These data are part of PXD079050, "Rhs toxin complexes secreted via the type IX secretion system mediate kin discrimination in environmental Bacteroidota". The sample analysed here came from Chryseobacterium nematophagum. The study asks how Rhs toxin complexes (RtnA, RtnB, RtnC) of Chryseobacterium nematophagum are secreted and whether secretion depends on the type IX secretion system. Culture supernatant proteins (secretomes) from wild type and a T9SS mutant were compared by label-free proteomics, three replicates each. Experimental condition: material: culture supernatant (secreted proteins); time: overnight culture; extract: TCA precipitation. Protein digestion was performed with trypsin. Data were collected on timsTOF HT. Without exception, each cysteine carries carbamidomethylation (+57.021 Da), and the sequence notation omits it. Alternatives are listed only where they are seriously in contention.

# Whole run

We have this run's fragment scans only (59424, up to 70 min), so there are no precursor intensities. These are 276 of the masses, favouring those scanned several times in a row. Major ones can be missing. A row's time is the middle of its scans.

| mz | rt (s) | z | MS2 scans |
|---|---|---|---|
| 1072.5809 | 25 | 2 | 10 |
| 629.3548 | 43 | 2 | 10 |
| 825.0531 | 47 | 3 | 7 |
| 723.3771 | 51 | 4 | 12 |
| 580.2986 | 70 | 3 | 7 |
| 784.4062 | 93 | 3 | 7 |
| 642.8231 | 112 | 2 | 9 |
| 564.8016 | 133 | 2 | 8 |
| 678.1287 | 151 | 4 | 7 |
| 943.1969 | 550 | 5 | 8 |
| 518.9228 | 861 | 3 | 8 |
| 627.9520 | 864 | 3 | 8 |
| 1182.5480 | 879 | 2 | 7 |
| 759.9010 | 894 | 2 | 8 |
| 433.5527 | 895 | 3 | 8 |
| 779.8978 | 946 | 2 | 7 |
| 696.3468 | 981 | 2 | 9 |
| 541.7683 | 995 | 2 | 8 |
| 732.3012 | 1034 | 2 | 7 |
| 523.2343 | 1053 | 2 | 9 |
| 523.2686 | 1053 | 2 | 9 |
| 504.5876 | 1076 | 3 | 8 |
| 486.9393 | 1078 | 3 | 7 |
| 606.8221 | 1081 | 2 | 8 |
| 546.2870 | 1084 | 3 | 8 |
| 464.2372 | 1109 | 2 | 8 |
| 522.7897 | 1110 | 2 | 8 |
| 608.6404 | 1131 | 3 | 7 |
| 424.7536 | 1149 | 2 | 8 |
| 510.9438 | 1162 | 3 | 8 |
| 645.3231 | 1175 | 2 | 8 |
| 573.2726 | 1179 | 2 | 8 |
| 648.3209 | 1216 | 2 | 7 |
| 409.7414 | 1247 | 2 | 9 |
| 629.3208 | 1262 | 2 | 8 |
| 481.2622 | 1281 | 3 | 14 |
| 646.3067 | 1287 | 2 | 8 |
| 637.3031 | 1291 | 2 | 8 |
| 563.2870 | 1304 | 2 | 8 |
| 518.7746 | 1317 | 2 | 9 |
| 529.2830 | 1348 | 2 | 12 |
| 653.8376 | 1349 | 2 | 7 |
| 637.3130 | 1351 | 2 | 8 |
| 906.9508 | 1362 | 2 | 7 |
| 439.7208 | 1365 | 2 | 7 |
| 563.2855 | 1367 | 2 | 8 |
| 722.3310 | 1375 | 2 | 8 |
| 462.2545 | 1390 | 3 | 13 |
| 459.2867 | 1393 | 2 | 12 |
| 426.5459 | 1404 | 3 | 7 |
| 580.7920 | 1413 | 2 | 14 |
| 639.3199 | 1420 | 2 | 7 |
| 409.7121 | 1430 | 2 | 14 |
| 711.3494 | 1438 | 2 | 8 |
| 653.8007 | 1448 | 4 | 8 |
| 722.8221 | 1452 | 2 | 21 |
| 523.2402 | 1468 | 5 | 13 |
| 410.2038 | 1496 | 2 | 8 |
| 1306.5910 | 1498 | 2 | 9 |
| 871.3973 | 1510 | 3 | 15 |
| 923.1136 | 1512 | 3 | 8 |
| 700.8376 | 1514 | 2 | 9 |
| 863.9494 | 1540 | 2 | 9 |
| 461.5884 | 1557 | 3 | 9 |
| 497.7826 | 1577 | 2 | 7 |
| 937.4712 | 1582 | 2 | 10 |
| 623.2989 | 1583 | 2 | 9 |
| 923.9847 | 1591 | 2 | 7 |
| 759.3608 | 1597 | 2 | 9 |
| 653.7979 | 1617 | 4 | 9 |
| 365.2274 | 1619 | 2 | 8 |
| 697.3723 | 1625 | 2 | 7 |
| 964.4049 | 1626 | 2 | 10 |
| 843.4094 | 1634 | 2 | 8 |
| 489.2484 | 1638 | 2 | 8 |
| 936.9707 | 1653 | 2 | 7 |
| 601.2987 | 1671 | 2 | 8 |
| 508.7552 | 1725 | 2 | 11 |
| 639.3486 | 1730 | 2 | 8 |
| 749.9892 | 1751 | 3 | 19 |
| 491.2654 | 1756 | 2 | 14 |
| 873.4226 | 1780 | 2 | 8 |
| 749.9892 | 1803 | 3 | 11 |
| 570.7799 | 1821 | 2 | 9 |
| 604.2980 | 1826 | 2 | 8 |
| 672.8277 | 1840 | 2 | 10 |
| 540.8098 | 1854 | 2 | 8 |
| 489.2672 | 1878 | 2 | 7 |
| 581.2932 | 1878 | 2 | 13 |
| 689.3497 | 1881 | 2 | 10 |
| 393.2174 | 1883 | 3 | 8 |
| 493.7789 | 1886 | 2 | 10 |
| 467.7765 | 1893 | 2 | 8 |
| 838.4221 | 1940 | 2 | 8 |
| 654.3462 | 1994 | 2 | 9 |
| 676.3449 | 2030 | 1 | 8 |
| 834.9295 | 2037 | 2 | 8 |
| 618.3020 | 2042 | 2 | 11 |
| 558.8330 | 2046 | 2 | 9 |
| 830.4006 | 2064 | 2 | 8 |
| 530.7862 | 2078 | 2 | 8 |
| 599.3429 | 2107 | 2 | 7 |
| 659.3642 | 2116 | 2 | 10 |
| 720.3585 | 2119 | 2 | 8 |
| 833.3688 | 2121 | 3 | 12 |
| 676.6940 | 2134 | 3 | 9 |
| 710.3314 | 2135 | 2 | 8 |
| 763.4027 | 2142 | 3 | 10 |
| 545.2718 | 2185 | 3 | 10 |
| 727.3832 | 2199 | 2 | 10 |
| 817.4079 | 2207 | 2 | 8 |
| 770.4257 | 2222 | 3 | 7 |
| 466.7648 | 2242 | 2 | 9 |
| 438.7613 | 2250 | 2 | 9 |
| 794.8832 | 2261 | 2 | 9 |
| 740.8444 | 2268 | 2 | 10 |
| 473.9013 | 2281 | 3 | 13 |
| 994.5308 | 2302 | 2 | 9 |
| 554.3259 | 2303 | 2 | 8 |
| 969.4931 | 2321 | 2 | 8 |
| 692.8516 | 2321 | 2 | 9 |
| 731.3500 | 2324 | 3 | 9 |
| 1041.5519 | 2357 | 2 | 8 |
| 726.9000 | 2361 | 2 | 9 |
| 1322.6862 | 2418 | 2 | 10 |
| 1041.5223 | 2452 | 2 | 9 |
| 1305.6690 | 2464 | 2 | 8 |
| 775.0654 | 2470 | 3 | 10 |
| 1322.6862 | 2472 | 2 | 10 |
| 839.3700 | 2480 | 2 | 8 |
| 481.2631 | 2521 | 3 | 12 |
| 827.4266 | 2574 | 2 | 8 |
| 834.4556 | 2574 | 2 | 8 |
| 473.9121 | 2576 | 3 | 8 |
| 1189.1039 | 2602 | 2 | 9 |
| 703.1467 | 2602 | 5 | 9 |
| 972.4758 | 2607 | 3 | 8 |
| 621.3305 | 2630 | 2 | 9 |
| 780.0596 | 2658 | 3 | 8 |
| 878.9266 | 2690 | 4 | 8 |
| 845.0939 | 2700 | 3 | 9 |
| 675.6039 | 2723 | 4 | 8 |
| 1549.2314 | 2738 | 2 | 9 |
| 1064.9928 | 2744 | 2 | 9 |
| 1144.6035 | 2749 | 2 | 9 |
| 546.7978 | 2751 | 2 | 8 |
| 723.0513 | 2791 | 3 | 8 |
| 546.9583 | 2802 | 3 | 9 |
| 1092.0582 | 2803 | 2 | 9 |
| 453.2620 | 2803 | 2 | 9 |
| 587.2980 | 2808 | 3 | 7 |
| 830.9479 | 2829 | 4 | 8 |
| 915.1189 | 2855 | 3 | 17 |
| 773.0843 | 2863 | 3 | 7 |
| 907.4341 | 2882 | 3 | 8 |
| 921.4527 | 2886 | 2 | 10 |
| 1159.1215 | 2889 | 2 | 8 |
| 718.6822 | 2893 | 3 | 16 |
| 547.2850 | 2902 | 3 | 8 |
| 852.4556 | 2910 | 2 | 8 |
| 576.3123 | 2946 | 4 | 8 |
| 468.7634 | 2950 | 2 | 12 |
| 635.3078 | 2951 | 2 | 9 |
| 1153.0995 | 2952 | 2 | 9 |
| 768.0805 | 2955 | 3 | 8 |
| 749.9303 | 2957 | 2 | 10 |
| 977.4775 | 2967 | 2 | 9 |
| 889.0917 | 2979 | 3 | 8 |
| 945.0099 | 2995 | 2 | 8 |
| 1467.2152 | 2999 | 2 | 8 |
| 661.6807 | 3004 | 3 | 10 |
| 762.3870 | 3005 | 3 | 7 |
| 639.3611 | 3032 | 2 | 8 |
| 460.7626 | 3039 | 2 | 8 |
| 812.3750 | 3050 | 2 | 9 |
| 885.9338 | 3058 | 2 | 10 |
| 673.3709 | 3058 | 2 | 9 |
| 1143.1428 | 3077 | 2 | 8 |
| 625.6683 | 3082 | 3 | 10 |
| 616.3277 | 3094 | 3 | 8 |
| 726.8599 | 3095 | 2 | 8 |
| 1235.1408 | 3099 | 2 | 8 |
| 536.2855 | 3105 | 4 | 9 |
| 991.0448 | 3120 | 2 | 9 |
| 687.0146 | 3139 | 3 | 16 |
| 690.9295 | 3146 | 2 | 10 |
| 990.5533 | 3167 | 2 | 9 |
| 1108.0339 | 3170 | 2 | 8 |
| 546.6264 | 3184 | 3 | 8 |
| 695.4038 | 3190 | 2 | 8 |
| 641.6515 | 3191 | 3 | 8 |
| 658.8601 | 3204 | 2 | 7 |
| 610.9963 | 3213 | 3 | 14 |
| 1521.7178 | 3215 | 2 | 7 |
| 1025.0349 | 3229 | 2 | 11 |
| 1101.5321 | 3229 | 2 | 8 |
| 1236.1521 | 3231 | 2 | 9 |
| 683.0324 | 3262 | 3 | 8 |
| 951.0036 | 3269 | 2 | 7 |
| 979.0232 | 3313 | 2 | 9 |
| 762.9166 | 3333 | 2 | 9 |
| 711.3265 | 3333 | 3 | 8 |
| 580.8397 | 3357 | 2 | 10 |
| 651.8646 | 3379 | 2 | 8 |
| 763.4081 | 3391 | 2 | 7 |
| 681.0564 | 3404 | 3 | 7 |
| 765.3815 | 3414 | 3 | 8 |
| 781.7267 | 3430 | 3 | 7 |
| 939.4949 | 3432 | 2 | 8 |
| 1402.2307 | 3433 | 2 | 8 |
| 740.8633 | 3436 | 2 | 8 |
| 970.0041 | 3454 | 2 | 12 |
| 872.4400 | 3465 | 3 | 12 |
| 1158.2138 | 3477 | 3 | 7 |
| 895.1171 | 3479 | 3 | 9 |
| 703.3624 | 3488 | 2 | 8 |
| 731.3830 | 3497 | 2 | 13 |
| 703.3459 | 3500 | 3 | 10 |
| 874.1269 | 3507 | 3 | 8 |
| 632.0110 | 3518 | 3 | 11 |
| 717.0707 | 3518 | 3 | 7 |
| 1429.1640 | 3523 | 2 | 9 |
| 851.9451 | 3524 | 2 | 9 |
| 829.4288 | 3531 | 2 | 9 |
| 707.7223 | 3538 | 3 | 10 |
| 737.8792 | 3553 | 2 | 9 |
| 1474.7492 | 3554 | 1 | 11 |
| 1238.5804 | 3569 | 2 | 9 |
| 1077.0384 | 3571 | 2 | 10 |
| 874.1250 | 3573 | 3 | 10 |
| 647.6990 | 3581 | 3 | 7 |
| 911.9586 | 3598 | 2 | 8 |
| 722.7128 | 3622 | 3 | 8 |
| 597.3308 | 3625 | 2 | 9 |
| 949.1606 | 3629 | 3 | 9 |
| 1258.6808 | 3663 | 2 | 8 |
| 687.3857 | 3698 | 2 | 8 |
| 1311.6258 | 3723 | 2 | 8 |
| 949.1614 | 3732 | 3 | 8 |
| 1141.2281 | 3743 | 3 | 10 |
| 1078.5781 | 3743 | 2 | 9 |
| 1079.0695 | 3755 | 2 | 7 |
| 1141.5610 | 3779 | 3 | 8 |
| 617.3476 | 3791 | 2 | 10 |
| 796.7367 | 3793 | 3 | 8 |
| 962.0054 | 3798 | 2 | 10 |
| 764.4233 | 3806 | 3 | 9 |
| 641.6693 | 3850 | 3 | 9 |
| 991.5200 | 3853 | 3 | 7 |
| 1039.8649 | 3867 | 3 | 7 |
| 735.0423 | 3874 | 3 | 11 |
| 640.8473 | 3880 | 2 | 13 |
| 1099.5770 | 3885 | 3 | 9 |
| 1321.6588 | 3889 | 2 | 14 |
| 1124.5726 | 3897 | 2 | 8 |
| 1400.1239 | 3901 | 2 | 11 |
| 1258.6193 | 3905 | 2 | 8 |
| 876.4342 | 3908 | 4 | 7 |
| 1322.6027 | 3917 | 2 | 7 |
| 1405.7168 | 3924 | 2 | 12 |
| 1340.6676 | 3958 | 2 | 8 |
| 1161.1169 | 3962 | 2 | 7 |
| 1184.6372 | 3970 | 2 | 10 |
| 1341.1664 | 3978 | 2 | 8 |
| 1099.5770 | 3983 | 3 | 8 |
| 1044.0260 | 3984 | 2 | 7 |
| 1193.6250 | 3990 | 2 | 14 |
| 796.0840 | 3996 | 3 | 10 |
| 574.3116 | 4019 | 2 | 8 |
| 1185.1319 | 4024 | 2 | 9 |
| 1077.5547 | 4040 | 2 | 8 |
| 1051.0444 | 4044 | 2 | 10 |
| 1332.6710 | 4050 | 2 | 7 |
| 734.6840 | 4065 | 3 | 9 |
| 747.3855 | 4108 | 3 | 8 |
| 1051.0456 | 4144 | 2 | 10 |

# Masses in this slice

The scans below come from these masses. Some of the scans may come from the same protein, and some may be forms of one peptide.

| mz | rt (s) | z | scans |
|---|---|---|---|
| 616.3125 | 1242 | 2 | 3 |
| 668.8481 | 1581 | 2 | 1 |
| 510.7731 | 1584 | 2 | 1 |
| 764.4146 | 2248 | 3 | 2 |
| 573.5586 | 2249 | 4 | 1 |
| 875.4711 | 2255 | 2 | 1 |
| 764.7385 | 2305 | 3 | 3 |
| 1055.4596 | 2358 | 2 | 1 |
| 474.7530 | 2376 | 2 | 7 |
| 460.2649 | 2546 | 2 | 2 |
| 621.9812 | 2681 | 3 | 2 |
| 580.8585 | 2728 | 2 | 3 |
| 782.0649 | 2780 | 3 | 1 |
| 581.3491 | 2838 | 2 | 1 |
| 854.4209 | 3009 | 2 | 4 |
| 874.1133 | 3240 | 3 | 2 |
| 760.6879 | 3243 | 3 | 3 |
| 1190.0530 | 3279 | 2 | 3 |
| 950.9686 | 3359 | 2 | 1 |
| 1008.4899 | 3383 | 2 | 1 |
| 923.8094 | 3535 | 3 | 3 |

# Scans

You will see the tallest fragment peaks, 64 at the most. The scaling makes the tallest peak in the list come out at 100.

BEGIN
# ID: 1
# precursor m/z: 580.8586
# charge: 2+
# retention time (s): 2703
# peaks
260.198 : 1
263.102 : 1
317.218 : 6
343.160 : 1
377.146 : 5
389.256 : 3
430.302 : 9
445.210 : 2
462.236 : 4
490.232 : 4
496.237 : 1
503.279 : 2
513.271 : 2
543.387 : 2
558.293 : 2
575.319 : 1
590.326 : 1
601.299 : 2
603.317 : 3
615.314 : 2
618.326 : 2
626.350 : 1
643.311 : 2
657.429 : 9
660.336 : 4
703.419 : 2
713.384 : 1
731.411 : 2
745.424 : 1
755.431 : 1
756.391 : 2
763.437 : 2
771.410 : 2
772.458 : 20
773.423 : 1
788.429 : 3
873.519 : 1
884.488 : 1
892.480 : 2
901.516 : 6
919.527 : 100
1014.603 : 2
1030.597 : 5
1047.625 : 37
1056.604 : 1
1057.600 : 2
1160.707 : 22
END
Best candidate: LKFDNILGLK, 99%
Labelled peaks: 260.20 = y2 | 317.22 = y3 | 430.30 = y4 | 543.39 = y5 | 657.43 = y6 | 772.46 = y7 | 919.53 = y8 | 1047.63 = y9 | 389.26 = b3 | 618.33 = b5 | 731.41 = b6 | 901.52 = b8 | 1014.60 = b9 | 755.43 = y7-17 | 1030.60 = y9-17 | 601.30 = b5-17 | 884.49 = b8-17 | 703.42 = a6 | 873.52 = a8 | 1160.71 = parent | 263.10 = int(FD) | 343.16 = int(DNI) | 377.15 = int(FDN) | 490.23 = int(FDNI)

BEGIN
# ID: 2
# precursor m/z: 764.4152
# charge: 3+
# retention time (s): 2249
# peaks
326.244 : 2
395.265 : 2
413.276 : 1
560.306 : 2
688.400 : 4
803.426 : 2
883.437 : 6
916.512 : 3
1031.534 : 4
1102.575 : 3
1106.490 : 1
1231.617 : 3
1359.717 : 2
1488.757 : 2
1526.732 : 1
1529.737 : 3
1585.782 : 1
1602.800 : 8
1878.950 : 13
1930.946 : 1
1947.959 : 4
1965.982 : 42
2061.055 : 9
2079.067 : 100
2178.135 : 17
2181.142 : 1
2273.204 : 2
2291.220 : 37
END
Best candidate: IVLSLYNEKEADLDKNIGEK, 99%
Labelled peaks: 560.31 = y5 | 688.40 = y6 | 803.43 = y7 | 916.51 = y8 | 1031.53 = y9 | 1102.58 = y10 | 1231.62 = y11 | 1359.72 = y12 | 1488.76 = y13 | 1602.80 = y14 | 883.44 = y15^2 | 1878.95 = y16 | 1965.98 = y17 | 2079.07 = y18 | 2178.14 = y19 | 326.24 = b3 | 413.28 = b4 | 1947.96 = y17-18 | 2061.06 = y18-18 | 395.27 = b4-18 | 2291.22 = parent

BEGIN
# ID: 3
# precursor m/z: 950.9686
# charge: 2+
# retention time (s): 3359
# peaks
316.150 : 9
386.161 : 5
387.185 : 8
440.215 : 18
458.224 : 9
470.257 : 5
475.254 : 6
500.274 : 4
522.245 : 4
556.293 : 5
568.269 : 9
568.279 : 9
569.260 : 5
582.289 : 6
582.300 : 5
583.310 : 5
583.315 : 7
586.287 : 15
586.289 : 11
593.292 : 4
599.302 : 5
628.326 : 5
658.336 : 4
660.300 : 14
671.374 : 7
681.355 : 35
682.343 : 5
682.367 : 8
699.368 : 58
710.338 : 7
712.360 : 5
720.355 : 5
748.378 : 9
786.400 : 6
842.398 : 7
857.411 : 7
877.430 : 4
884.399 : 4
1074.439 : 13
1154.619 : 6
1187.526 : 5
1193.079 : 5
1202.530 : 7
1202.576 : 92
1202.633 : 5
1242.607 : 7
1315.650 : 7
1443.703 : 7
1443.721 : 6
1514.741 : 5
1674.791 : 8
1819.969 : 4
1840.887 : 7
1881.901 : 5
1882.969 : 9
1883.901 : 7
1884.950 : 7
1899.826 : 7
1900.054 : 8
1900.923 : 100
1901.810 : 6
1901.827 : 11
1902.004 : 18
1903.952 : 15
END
Best candidate: TVDAAQLPFTFGEEFTK, 90%
Labelled peaks: 710.34 = y6 | 857.41 = y7 | 1202.58 = y10 | 1315.65 = y11 | 658.34 = y11^2 | 1443.72 = y12 | 1514.74 = y13 | 316.15 = b3 | 387.19 = b4 | 458.22 = b5 | 586.29 = b6 | 699.37 = b7 | 842.40 = y15-17^2 | 440.22 = b5-18 | 568.27 = b6-18 | 569.26 = b6-17 | 681.36 = b7-18 | 682.34 = b7-17 | 671.37 = a7

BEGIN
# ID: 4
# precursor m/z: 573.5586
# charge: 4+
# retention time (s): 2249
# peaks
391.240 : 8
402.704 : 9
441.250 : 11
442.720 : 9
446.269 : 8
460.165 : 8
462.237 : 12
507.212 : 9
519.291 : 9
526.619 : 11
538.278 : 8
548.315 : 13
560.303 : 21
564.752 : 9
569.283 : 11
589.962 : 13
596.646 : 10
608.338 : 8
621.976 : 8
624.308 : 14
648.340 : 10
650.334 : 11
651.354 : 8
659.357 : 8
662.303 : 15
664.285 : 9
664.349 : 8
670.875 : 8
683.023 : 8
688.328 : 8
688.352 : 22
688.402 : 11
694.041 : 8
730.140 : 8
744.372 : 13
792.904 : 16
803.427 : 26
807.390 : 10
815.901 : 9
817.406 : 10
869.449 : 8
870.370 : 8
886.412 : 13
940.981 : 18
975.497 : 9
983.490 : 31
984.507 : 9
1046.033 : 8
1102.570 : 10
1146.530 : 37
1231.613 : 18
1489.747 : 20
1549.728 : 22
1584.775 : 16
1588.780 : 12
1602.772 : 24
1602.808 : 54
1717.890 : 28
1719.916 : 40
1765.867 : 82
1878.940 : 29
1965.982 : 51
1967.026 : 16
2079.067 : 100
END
Same neutral mass as scan 2, in a different charge state and at about the same time. Recurring here: that scan's y6, y7, y10, y11, y14, y16, y17 and y18.
Best candidate: IVLSLYNEKEADLDKNIGEK, 99%
Labelled peaks: 446.27 = y4 | 560.30 = y5 | 688.40 = y6 | 803.43 = y7 | 1102.57 = y10 | 1231.61 = y11 | 1602.81 = y14 | 1765.87 = y15 | 1878.94 = y16 | 1965.98 = y17 | 983.49 = y17^2 | 2079.07 = y18 | 688.35 = b12^2 | 1584.78 = y14-18 | 792.90 = y14-18^2

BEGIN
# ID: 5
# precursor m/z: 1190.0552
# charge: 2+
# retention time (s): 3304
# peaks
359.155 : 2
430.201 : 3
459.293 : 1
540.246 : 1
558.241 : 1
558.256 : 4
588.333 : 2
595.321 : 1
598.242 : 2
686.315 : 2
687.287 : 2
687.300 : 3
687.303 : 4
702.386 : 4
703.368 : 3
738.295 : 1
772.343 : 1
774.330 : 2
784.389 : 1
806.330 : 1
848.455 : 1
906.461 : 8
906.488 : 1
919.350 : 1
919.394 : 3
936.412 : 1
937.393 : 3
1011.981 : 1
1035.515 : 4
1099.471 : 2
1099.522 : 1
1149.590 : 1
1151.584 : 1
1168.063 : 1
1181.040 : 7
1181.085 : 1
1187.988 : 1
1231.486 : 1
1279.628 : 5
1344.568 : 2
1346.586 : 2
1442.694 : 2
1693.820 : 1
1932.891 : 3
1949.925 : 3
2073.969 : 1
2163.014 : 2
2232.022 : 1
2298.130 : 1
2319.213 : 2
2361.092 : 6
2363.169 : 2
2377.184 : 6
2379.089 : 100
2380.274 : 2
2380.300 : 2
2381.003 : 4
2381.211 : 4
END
Best candidate: unknown
A peptide near this m/z would explain some peaks: TDAAAQQSYYMIEGFNEALQK, 2+, precursor 1189.56. Ions: 359.16 = b4 | 459.29 = y4 | 558.26 = b6 | 588.33 = y5 | 686.32 = b7 | 936.41 = b9 | 1035.52 = y9 | 1099.47 = b10 | 1279.63 = y11 | 1442.69 = y12

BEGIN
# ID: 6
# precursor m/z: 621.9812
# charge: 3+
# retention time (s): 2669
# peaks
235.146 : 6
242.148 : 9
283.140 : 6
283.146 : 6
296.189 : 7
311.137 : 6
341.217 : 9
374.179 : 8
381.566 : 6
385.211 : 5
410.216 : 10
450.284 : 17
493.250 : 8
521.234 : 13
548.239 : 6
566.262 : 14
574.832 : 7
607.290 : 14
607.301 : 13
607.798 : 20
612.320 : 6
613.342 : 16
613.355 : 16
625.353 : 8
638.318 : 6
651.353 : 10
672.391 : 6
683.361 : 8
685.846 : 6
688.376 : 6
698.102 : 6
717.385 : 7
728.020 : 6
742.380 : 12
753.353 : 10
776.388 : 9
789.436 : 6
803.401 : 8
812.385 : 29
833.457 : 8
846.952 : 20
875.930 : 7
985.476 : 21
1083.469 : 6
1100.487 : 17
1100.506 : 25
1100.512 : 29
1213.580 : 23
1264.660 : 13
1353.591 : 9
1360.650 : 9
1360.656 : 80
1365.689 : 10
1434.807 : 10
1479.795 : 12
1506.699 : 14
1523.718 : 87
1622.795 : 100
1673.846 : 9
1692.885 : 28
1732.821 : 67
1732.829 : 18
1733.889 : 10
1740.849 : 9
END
Best candidate: LQVYFIDNEEYFKR, 99%
Labelled peaks: 450.28 = y3 | 613.34 = y4 | 742.38 = y5 | 985.48 = y7 | 493.25 = y7^2 | 1100.51 = y8 | 1213.58 = y9 | 607.30 = y9^2 | 1360.65 = y10 | 1523.72 = y11 | 1622.80 = y12 | 875.93 = y13^2 | 242.15 = b2 | 341.22 = b3 | 651.35 = b5 | 1083.47 = y8-17 | 1506.70 = y11-17 | 753.35 = y11-18^2 | 1732.83 = y13-18 | 283.15 = int(YF-28) | 311.14 = int(YF)

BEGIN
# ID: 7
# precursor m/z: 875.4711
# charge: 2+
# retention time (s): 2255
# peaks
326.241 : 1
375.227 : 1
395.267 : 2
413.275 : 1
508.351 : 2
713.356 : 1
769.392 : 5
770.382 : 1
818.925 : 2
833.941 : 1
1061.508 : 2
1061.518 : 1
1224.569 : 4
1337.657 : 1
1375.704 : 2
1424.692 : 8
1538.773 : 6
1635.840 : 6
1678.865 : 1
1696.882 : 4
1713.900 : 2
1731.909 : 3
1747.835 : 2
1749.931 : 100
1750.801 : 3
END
Compared with scan 4, this peptide measures about 541.28 Da lighter. Shifted by that mass: scan 4's y14 to 1061.51 (y9 here), y15 to 1224.57 (y10 here), y16 to 1337.66 (y11 here), y17 to 1424.69 (y12 here).
Best candidate: IVLSLYNEKEADLDK, 99%
Labelled peaks: 375.23 = y3 | 1061.51 = y9 | 1224.57 = y10 | 1337.66 = y11 | 1424.69 = y12 | 769.39 = y13^2 | 818.93 = y14^2 | 326.24 = b3 | 413.28 = b4 | 1375.70 = b12 | 395.27 = b4-18 | 508.35 = b5-18 | 1749.93 = parent

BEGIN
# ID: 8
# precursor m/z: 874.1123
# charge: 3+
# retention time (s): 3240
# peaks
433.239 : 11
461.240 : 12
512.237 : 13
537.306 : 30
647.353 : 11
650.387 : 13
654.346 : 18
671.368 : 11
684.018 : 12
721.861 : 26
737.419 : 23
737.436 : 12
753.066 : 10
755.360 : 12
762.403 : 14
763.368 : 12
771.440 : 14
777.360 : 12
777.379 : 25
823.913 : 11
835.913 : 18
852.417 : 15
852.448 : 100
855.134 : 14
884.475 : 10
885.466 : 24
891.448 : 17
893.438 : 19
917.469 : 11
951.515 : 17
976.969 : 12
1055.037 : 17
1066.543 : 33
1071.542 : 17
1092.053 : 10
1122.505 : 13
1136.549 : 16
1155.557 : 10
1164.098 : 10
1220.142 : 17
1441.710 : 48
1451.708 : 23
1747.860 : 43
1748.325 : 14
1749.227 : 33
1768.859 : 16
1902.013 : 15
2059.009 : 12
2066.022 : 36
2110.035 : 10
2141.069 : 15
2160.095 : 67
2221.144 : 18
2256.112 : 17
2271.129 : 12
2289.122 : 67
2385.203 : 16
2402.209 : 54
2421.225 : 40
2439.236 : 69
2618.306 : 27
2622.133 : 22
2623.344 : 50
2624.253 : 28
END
Best candidate: AFIETNTPKFEYLDVDSINKLY, 99%
Labelled peaks: 537.31 = y4 | 650.39 = y5 | 737.42 = y6 | 852.45 = y7 | 951.52 = y8 | 1066.54 = y9 | 2059.01 = y17 | 2160.10 = y18 | 2289.12 = y19 | 2402.21 = y20 | 461.24 = b4 | 777.38 = b7 | 1441.71 = b12 | 1768.86 = b15 | 2439.24 = b21 | 1220.14 = b21^2 | 1071.54 = y18-18^2 | 2271.13 = y19-18 | 1136.55 = y19-17^2 | 2385.20 = y20-17 | 976.97 = b17-18^2 | 2066.02 = b18-18 | 2421.23 = b21-18

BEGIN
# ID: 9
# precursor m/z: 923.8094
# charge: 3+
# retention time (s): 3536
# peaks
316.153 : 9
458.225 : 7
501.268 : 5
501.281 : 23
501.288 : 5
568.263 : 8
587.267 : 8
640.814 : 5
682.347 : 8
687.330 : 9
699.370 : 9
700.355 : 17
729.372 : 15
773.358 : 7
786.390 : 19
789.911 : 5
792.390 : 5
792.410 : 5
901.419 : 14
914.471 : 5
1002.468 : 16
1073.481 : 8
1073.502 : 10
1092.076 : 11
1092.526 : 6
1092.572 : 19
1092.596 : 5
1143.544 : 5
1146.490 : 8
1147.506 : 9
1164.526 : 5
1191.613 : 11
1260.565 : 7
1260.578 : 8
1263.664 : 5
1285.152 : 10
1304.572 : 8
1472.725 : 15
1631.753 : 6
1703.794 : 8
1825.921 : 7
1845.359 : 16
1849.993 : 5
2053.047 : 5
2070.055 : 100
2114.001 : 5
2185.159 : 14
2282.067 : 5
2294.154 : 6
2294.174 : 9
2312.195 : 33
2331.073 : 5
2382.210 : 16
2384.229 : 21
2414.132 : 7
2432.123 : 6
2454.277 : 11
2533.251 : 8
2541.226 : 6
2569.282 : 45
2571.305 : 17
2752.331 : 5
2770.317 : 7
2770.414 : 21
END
Relative to scan 3, this peptide measures about 868.48 Da heavier. Recurring here: that scan's b3 and b5. Moved by the same mass: that scan's y12 to 2312.20 (y20 here).
Best candidate: TVDAAQ(deam)LPFTFGEEFTKDNQGLVLK, 75%; TVDAAQLPFTFGEEFTKDNQGLVLK via the M+1 peak, 5%; something else, 20%
The 1 Da shift has two readings: isotope or deamidation.
Labelled peaks (first sequence): 1825.92 = y16 | 2070.06 = y18 | 1092.08 = y19^2 | 2312.20 = y20 | 2454.28 = y22 | 2569.28 = y23 | 1285.15 = y23^2 | 316.15 = b3 | 458.23 = b5 | 587.27 = b6 | 700.36 = b7 | 2053.05 = y18-17 | 2294.17 = y20-18 | 682.35 = b7-18 | 1092.57 = y19^2 M+1

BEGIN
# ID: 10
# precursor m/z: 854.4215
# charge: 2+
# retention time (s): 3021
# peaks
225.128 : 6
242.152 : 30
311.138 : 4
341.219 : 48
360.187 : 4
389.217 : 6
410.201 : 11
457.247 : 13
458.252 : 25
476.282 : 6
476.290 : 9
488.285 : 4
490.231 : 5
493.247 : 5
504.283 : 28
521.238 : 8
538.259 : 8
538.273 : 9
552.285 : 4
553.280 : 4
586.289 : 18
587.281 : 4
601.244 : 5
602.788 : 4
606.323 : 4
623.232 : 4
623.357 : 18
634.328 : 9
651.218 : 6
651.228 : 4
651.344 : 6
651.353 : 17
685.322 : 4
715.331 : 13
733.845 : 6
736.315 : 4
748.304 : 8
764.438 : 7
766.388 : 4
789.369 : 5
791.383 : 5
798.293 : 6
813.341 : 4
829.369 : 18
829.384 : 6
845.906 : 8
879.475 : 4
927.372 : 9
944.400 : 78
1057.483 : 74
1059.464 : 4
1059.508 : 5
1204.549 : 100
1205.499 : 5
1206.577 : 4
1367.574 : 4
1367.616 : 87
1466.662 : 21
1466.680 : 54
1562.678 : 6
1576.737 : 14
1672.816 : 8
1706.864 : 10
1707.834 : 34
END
Compared with scan 6, this peptide measures about 156.09 Da lighter. Recurring here: that scan's b2, b3 and b5. Shifted by that mass: scan 6's y4 to 457.25 (y3 here), y5 to 586.29 (y4 here), y7 to 829.37 (y6 here), y8 to 944.40 (y7 here), y9 to 1057.48 (y8 here).
Best candidate: LQVYFIDNEEYFK, 99%
Labelled peaks: 457.25 = y3 | 586.29 = y4 | 715.33 = y5 | 829.37 = y6 | 944.40 = y7 | 1057.48 = y8 | 1204.55 = y9 | 602.79 = y9^2 | 1367.62 = y10 | 1466.68 = y11 | 733.85 = y11^2 | 242.15 = b2 | 341.22 = b3 | 504.28 = b4 | 651.35 = b5 | 764.44 = b6 | 879.48 = b7 | 927.37 = y7-17 | 1576.74 = y12-18 | 789.37 = y12-17^2 | 225.13 = b2-17 | 634.33 = b5-17 | 476.29 = a4 | 623.36 = a5 | 845.91 = parent-17^2 | 1707.83 = parent | 311.14 = int(YF) | 490.23 = int(FIDN)

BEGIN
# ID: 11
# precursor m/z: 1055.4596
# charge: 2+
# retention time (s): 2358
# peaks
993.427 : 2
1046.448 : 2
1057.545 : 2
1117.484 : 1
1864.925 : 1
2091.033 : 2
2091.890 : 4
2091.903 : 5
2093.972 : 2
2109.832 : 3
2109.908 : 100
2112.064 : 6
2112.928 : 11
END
Best candidate: EYYFDDKGVPFTDNDER, 60%; something else, 40%
Labelled peaks: 993.43 = y8 | 1117.48 = b9 | 1046.45 = parent-18^2 | 2109.91 = parent

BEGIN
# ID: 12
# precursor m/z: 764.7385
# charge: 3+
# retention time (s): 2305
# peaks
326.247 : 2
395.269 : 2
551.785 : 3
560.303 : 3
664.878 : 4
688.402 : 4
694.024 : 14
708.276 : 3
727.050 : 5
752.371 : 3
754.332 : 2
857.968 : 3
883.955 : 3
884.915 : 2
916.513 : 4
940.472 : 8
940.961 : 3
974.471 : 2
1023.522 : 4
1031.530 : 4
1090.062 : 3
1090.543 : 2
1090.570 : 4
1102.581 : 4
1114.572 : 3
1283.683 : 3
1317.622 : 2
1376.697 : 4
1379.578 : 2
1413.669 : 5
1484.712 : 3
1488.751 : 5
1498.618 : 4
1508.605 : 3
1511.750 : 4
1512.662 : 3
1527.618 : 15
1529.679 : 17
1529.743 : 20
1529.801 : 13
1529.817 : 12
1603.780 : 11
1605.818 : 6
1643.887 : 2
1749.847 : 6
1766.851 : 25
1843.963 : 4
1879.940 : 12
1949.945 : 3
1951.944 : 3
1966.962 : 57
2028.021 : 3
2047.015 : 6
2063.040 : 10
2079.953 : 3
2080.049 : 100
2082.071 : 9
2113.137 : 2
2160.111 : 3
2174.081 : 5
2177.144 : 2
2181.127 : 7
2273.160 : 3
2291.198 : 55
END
Against scan 2, this peptide measures about 0.97 Da heavier. The peaks in common include scan 2's b3, y5, y6, y8, y9, y10 and y13. Moved by the same mass: that scan's y14 to 1603.78, y16 to 1879.94, y17 to 1966.96, y18 to 2080.05.
Best candidate: IVLSLYN(deam)EKEADLDKNIGEK, 98%
Labelled peaks: 560.30 = y5 | 688.40 = y6 | 916.51 = y8 | 1031.53 = y9 | 1102.58 = y10 | 551.79 = y10^2 | 1488.75 = y13 | 1603.78 = y14 | 1766.85 = y15 | 1879.94 = y16 | 940.47 = y16^2 | 1966.96 = y17 | 2080.05 = y18 | 694.02 = y18^3 | 1090.06 = y19^2 | 326.25 = b3 | 1376.70 = b12 | 1749.85 = y15-17 | 1949.95 = y17-17 | 2063.04 = y18-17 | 395.27 = b4-18 | 1090.57 = y19^2 M+1

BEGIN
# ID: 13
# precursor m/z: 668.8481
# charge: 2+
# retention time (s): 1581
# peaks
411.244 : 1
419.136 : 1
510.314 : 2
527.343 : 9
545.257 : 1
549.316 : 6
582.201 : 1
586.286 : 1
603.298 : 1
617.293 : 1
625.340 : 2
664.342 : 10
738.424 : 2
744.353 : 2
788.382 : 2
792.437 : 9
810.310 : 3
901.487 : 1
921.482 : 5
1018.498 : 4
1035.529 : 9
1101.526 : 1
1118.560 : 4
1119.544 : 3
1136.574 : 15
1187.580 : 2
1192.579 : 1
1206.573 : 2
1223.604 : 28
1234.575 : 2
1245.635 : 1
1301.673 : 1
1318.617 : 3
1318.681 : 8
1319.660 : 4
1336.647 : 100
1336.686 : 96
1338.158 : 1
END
Best candidate: ISTNEKDFNIR, 99%
Labelled peaks: 549.32 = y4 | 664.34 = y5 | 792.44 = y6 | 921.48 = y7 | 1035.53 = y8 | 1136.57 = y9 | 1223.60 = y10 | 545.26 = b5 | 788.38 = b7 | 1018.50 = y8-17 | 1118.56 = y9-18 | 1119.54 = y9-17 | 1206.57 = y10-17 | 603.30 = y10-18^2 | 1336.69 = parent

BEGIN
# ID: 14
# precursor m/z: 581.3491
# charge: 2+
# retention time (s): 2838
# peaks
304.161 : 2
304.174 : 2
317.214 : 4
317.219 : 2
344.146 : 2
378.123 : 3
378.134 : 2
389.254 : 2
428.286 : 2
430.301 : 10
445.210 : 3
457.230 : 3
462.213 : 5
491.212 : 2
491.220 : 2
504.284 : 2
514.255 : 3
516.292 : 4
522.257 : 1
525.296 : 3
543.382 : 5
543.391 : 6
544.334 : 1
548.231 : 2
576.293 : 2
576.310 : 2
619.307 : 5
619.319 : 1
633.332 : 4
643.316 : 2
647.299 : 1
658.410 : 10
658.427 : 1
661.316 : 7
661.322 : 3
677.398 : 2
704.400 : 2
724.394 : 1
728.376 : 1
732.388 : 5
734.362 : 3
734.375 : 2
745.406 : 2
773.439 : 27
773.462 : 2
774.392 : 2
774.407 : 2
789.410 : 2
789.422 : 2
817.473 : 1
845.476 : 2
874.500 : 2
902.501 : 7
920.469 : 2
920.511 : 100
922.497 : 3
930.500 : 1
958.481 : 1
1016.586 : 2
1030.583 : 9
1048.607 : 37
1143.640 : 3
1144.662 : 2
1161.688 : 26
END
Against scan 1, the neutral mass is about 0.98 Da heavier. The peaks in common include that scan's b3, y3, y4 and y5. Shifted by that mass: scan 1's b5 to 619.31, b6 to 732.39, b8 to 902.50, y6 to 658.41, y7 to 773.44.
Best candidate: LKFDN(deam)ILGLK, 99%
Labelled peaks: 317.22 = y3 | 430.30 = y4 | 543.38 = y5 | 658.41 = y6 | 773.44 = y7 | 920.51 = y8 | 1048.61 = y9 | 389.25 = b3 | 504.28 = b4 | 619.31 = b5 | 732.39 = b6 | 845.48 = b7 | 902.50 = b8 | 1030.58 = y9-18 | 516.29 = y9-17^2 | 704.40 = a6 | 874.50 = a8 | 1161.69 = parent | 344.15 = int(DN(deam)I) | 457.23 = int(DN(deam)IL) | 491.21 = int(FDN(deam)I)

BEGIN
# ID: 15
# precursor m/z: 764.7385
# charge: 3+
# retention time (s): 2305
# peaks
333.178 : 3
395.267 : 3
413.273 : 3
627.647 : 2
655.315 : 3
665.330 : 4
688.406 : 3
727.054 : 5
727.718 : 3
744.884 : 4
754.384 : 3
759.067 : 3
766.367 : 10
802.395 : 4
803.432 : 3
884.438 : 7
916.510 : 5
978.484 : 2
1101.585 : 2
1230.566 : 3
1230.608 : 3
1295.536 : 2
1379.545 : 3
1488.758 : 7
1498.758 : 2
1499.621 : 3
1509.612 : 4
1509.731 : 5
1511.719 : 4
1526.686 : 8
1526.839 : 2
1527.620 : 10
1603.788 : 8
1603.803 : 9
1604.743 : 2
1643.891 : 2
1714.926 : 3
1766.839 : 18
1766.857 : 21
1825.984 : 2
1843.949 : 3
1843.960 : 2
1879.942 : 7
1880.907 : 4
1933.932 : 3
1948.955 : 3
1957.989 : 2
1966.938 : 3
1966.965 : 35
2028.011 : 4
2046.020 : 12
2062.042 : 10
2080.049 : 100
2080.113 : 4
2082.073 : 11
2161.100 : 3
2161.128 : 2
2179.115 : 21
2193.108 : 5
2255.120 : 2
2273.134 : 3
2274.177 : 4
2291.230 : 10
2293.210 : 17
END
Same precursor as scan 12 and at about the same time. The peaks in common include that scan's y6, y8, y13, y14, y15, y16, y17 and y18.
Best candidate: IVLSLYN(deam)EKEADLDKNIGEK, 99%
Labelled peaks: 333.18 = y3 | 688.41 = y6 | 803.43 = y7 | 916.51 = y8 | 1488.76 = y13 | 744.88 = y13^2 | 1603.79 = y14 | 802.40 = y14^2 | 1766.84 = y15 | 1879.94 = y16 | 1966.97 = y17 | 2080.05 = y18 | 2179.12 = y19 | 413.27 = b4 | 1948.96 = y17-18 | 2062.04 = y18-18 | 2161.10 = y19-18 | 395.27 = b4-18 | 759.07 = parent-17^3

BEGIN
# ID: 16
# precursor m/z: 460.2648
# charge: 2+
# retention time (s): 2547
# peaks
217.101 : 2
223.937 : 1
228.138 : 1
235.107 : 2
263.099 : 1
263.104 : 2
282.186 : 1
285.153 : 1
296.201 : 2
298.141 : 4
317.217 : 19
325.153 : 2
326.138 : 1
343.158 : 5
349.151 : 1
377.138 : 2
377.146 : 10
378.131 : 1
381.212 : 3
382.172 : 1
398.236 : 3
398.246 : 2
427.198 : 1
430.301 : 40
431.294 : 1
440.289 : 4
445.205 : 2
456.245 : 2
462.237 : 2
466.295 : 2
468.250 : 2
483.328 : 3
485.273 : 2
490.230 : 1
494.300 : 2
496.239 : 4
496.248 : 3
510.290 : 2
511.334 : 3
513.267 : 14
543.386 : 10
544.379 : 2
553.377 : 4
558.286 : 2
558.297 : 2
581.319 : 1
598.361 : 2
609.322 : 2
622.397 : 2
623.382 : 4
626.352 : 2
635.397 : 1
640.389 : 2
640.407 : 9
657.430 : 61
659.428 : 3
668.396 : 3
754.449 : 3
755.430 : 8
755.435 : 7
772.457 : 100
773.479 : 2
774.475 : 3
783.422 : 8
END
Against scan 1, the neutral mass is about 241.19 Da lighter. Recurring here: that scan's y3, y4, y5, y6 and y7. Shifted by that mass: that scan's b5 to 377.15 (b3 here), b6 to 490.23 (b4 here).
Best candidate: FDNILGLK, 99%
Labelled peaks: 317.22 = y3 | 430.30 = y4 | 543.39 = y5 | 657.43 = y6 | 772.46 = y7 | 263.10 = b2 | 377.15 = b3 | 490.23 = b4 | 640.41 = y6-17 | 754.45 = y7-18 | 755.43 = y7-17 | 235.11 = a2 | 349.15 = a3 | 462.24 = a4 | 456.25 = int(DNIL)

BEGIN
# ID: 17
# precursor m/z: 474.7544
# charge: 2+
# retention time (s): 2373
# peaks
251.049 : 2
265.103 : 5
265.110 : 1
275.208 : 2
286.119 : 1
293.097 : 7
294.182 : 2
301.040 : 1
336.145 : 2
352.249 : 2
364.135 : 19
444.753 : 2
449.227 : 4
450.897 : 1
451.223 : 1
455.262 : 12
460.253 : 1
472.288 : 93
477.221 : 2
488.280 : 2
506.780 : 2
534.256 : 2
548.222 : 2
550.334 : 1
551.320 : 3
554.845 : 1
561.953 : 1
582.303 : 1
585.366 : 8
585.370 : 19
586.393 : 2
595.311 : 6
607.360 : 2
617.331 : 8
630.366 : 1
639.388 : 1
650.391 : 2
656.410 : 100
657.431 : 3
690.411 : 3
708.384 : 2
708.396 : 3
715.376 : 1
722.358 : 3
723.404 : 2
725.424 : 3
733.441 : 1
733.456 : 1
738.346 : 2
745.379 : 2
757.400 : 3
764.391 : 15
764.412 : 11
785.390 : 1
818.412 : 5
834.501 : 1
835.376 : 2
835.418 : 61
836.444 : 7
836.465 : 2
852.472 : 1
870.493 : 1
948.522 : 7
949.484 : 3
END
Best candidate: unknown

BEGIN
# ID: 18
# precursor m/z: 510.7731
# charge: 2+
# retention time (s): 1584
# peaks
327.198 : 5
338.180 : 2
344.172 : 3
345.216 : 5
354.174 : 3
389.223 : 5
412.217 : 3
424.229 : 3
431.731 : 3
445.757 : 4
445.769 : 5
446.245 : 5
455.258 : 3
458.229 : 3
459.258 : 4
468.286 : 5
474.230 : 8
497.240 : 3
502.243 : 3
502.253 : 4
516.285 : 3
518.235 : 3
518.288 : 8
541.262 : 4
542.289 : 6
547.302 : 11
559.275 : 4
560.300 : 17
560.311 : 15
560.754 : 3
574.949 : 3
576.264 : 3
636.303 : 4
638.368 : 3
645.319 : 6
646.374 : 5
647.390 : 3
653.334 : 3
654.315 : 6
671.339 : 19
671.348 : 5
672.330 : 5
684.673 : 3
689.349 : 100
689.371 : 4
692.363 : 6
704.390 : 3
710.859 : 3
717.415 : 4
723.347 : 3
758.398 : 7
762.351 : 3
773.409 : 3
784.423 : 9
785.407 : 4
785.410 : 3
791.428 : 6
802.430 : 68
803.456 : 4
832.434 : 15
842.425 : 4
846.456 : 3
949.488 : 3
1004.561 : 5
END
Compared with scan 8, the neutral mass is about 1599.78 Da lighter. Moved by the same mass: scan 8's y18 to 560.30 (y5 here), y19 to 689.35 (y6 here), y20 to 802.43 (y7 here).
Best candidate: AFIETNTPK, 99%
Labelled peaks: 345.22 = y3 | 459.26 = y4 | 560.30 = y5 | 689.35 = y6 | 802.43 = y7 | 949.49 = y8 | 327.20 = y3-18 | 542.29 = y5-18 | 671.34 = y6-18 | 672.33 = y6-17 | 784.42 = y7-18 | 785.41 = y7-17 | 502.25 = parent-17^2

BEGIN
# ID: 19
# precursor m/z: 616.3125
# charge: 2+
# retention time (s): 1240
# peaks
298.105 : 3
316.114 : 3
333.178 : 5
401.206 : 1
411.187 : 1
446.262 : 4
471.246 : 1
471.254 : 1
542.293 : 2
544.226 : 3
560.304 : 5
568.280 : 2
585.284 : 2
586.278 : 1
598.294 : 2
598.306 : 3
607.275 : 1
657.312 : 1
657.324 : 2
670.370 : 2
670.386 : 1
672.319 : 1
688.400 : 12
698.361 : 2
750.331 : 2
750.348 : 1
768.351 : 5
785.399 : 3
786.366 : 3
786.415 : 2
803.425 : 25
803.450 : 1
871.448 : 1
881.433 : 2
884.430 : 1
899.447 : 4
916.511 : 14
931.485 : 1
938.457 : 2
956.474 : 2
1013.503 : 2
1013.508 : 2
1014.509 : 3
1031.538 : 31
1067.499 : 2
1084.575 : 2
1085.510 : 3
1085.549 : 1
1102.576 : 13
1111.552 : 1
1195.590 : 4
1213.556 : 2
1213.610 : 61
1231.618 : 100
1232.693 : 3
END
Compared with scan 4, this peptide measures about 1059.59 Da lighter. The peaks in common include scan 4's y4, y5, y6, y7 and y10.
Best candidate: EADLDKNIGEK, 99%
Labelled peaks: 333.18 = y3 | 446.26 = y4 | 560.30 = y5 | 688.40 = y6 | 803.43 = y7 | 916.51 = y8 | 1031.54 = y9 | 1102.58 = y10 | 316.11 = b3 | 544.23 = b5 | 672.32 = b6 | 786.37 = b7 | 899.45 = b8 | 956.47 = b9 | 1085.51 = b10 | 542.29 = y5-18 | 670.39 = y6-18 | 1014.51 = y9-17 | 1084.58 = y10-18 | 1085.55 = y10-17 | 298.11 = b3-18 | 411.19 = b4-18 | 768.35 = b7-18 | 881.43 = b8-18 | 938.46 = b9-18 | 1067.50 = b10-18 | 871.45 = a8 | 1231.62 = parent | 471.25 = int(LDKN)

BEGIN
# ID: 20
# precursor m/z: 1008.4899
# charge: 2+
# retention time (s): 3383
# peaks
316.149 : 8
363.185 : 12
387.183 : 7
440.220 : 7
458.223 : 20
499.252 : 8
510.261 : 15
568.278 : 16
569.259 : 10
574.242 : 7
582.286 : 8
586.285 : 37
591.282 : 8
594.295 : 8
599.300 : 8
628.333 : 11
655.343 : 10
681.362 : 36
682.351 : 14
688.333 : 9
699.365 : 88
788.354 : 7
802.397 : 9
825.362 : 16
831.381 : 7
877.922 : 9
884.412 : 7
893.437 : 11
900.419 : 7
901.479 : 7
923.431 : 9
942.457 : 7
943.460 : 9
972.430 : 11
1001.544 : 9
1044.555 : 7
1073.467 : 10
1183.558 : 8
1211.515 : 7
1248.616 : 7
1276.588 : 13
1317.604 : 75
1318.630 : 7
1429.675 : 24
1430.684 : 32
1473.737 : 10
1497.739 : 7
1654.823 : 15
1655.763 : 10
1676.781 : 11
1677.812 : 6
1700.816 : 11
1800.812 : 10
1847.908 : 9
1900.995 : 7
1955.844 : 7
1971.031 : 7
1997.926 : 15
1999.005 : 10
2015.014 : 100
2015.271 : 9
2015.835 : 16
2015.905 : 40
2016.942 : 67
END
Against scan 3, the neutral mass is about 115.04 Da heavier. Shared peaks include scan 3's b3, b4, b5, b6 and b7. Shifted by that mass: that scan's y6 to 825.36 (y7 here), y10 to 1317.60 (y11 here), y11 to 1430.68 (y12 here).
Best candidate: TVDAAQLPFTFGEEFTKD, 99%
Labelled peaks: 363.19 = y3 | 510.26 = y4 | 825.36 = y7 | 972.43 = y8 | 1073.47 = y9 | 1317.60 = y11 | 1430.68 = y12 | 1700.82 = y15 | 316.15 = b3 | 387.18 = b4 | 458.22 = b5 | 586.29 = b6 | 699.37 = b7 | 1044.56 = b10 | 1248.62 = b12 | 440.22 = b5-18 | 568.28 = b6-18 | 569.26 = b6-17 | 681.36 = b7-18 | 682.35 = b7-17

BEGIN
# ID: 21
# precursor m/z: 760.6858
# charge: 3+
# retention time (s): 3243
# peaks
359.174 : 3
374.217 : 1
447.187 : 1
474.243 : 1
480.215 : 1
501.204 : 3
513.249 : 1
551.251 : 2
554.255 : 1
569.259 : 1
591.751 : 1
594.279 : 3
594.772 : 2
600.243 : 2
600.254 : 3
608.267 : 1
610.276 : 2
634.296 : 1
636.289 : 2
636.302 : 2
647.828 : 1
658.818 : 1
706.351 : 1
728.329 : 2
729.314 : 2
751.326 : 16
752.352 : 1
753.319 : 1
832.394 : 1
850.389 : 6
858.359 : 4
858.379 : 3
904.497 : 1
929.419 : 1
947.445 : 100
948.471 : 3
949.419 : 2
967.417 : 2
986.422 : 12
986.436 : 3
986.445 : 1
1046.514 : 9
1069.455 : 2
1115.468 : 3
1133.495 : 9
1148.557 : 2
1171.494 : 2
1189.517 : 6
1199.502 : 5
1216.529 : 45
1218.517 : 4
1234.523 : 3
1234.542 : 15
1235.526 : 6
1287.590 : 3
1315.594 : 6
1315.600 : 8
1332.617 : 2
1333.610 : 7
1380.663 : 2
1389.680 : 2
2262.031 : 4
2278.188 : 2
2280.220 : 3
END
Best candidate: unidentified

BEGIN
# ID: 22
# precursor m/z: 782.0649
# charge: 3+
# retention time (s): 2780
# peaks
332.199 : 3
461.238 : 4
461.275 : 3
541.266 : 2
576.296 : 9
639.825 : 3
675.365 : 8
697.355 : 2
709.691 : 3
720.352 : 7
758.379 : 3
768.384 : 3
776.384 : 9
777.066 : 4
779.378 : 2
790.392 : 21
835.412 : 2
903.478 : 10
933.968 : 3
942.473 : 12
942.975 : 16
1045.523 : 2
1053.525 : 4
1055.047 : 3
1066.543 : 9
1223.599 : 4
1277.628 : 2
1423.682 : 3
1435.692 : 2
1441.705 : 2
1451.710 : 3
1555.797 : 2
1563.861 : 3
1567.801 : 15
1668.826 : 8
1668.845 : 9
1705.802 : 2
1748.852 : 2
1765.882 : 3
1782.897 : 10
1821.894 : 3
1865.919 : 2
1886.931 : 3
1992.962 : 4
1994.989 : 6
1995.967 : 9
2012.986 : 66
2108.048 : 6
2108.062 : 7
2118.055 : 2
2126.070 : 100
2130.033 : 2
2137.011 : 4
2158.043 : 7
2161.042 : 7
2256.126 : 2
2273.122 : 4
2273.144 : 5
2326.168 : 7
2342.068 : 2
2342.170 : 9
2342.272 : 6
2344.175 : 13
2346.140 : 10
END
Relative to scan 8, the neutral mass is about 276.14 Da lighter. The peaks in common include that scan's b4 and b12. Shifted by that mass: scan 8's y6 to 461.28 (y4 here), y7 to 576.30 (y5 here), y8 to 675.37 (y6 here), y9 to 790.39 (y7 here), y17 to 1782.90 (y15 here).
Best candidate: AFIETNTPKFEYLDVDSINK, 99%
Labelled peaks: 461.28 = y4 | 576.30 = y5 | 675.37 = y6 | 790.39 = y7 | 903.48 = y8 | 1066.54 = y9 | 1567.80 = y13 | 1668.85 = y14 | 1782.90 = y15 | 2012.99 = y17 | 2126.07 = y18 | 2273.14 = y19 | 758.38 = y19^3 | 332.20 = b3 | 461.24 = b4 | 639.83 = b11^2 | 1441.71 = b12 | 835.41 = b14^2 | 942.47 = b16^2 | 1765.88 = y15-17 | 933.97 = y16-17^2 | 1994.99 = y17-18 | 1995.97 = y17-17 | 2108.05 = y18-18 | 2256.13 = y19-17 | 1423.68 = b12-18 | 1865.92 = b16-18 | 776.38 = parent-17^3 | 2344.18 = parent | 942.98 = b16^2 M+1

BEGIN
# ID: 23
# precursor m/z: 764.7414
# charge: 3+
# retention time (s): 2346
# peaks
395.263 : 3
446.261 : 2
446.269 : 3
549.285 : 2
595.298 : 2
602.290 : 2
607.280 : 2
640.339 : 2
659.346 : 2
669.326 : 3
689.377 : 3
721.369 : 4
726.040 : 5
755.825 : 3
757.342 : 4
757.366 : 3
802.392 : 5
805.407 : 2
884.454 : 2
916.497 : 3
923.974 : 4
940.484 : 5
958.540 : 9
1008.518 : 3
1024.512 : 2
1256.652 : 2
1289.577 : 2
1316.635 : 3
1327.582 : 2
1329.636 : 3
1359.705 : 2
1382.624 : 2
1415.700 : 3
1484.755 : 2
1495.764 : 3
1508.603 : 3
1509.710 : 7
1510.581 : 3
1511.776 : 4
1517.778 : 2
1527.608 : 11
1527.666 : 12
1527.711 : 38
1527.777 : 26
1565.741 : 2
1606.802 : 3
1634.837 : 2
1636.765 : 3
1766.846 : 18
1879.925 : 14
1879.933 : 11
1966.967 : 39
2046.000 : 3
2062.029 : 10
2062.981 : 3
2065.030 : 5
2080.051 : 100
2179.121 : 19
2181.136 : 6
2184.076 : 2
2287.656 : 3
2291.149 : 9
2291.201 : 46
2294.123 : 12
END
The same precursor as scan 12. Recurring here: scan 12's y8, y15, y16, y16^2, y17 and y18.
Best candidate: IVLSLYN(deam)EKEADLDKNIGEK, 55%; IVLSLYNEKEADLDKN(deam)IGEK, 10%; something else, 35%
Same sequence; the site is what is uncertain.
Labelled peaks (first sequence): 446.26 = y4 | 916.50 = y8 | 1359.71 = y12 | 802.39 = y14^2 | 1766.85 = y15 | 1879.93 = y16 | 940.48 = y16^2 | 1966.97 = y17 | 2080.05 = y18 | 2179.12 = y19 | 923.97 = b16^2 | 2062.03 = y18-18 | 2062.98 = y18-17 | 395.26 = b4-18

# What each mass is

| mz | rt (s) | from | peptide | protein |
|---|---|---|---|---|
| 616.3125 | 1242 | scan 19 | EADLDKNIGEK | starch synthase (A0A3M7LAJ4) |
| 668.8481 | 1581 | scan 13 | ISTNEKDFNIR | Uncharacterized protein (A0A3M7TK86) |
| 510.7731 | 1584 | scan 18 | AFIETNTPK | starch synthase (A0A3M7LAJ4) |
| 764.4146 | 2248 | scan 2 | IVLSLYNEKEADLDKNIGEK | starch synthase (A0A3M7LAJ4) |
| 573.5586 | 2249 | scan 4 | IVLSLYNEKEADLDKNIGEK | starch synthase (A0A3M7LAJ4) |
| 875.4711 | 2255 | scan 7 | IVLSLYNEKEADLDK | starch synthase (A0A3M7LAJ4) |
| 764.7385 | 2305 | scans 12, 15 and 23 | IVLSLYN(deam)EKEADLDKNIGEK | starch synthase (A0A3M7LAJ4) |
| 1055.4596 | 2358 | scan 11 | EYYFDDKGVPFTDNDER (uncertain) | starch synthase (A0A3M7LAJ4), if the peptide is right |
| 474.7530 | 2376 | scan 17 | no label | - |
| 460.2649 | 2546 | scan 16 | FDNILGLK | starch synthase (A0A3M7LAJ4) |
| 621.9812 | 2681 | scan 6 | LQVYFIDNEEYFKR | starch synthase (A0A3M7LAJ4) |
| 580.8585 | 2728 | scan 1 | LKFDNILGLK | starch synthase (A0A3M7LAJ4) |
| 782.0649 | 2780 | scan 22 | AFIETNTPKFEYLDVDSINK | starch synthase (A0A3M7LAJ4) |
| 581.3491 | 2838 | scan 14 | LKFDN(deam)ILGLK | starch synthase (A0A3M7LAJ4) |
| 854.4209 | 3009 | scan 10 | LQVYFIDNEEYFK | starch synthase (A0A3M7LAJ4) |
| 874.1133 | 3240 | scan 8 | AFIETNTPKFEYLDVDSINKLY | starch synthase (A0A3M7LAJ4) |
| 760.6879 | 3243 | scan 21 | no label | - |
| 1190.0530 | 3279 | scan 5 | no label | - |
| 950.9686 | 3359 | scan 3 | TVDAAQLPFTFGEEFTK | Uncharacterized protein (A0A3M7TK86) |
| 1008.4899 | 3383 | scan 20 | TVDAAQLPFTFGEEFTKD | Uncharacterized protein (A0A3M7TK86) |
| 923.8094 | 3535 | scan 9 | TVDAAQ(deam)LPFTFGEEFTKDNQGLVLK (uncertain) | Uncharacterized protein (A0A3M7TK86), if the peptide is right |

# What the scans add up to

- Scans 1, 2, 4, 6, 7, 8, 10, 12, 14, 15, 16, 18, 19 and 22: 10 peptides of starch synthase (D1631_15570, A0A3M7LAJ4). These scans cover residues 89-102, 171-200 and 235-256 of its 256 residues. Scans 11 and 23 may belong here too.
- Scans 3, 13 and 20: 3 peptides of Uncharacterized protein (D1631_00710, A0A3M7TK86). These scans cover residues 79-96 and 116-126 of its 178 residues. Scan 9 may belong here too.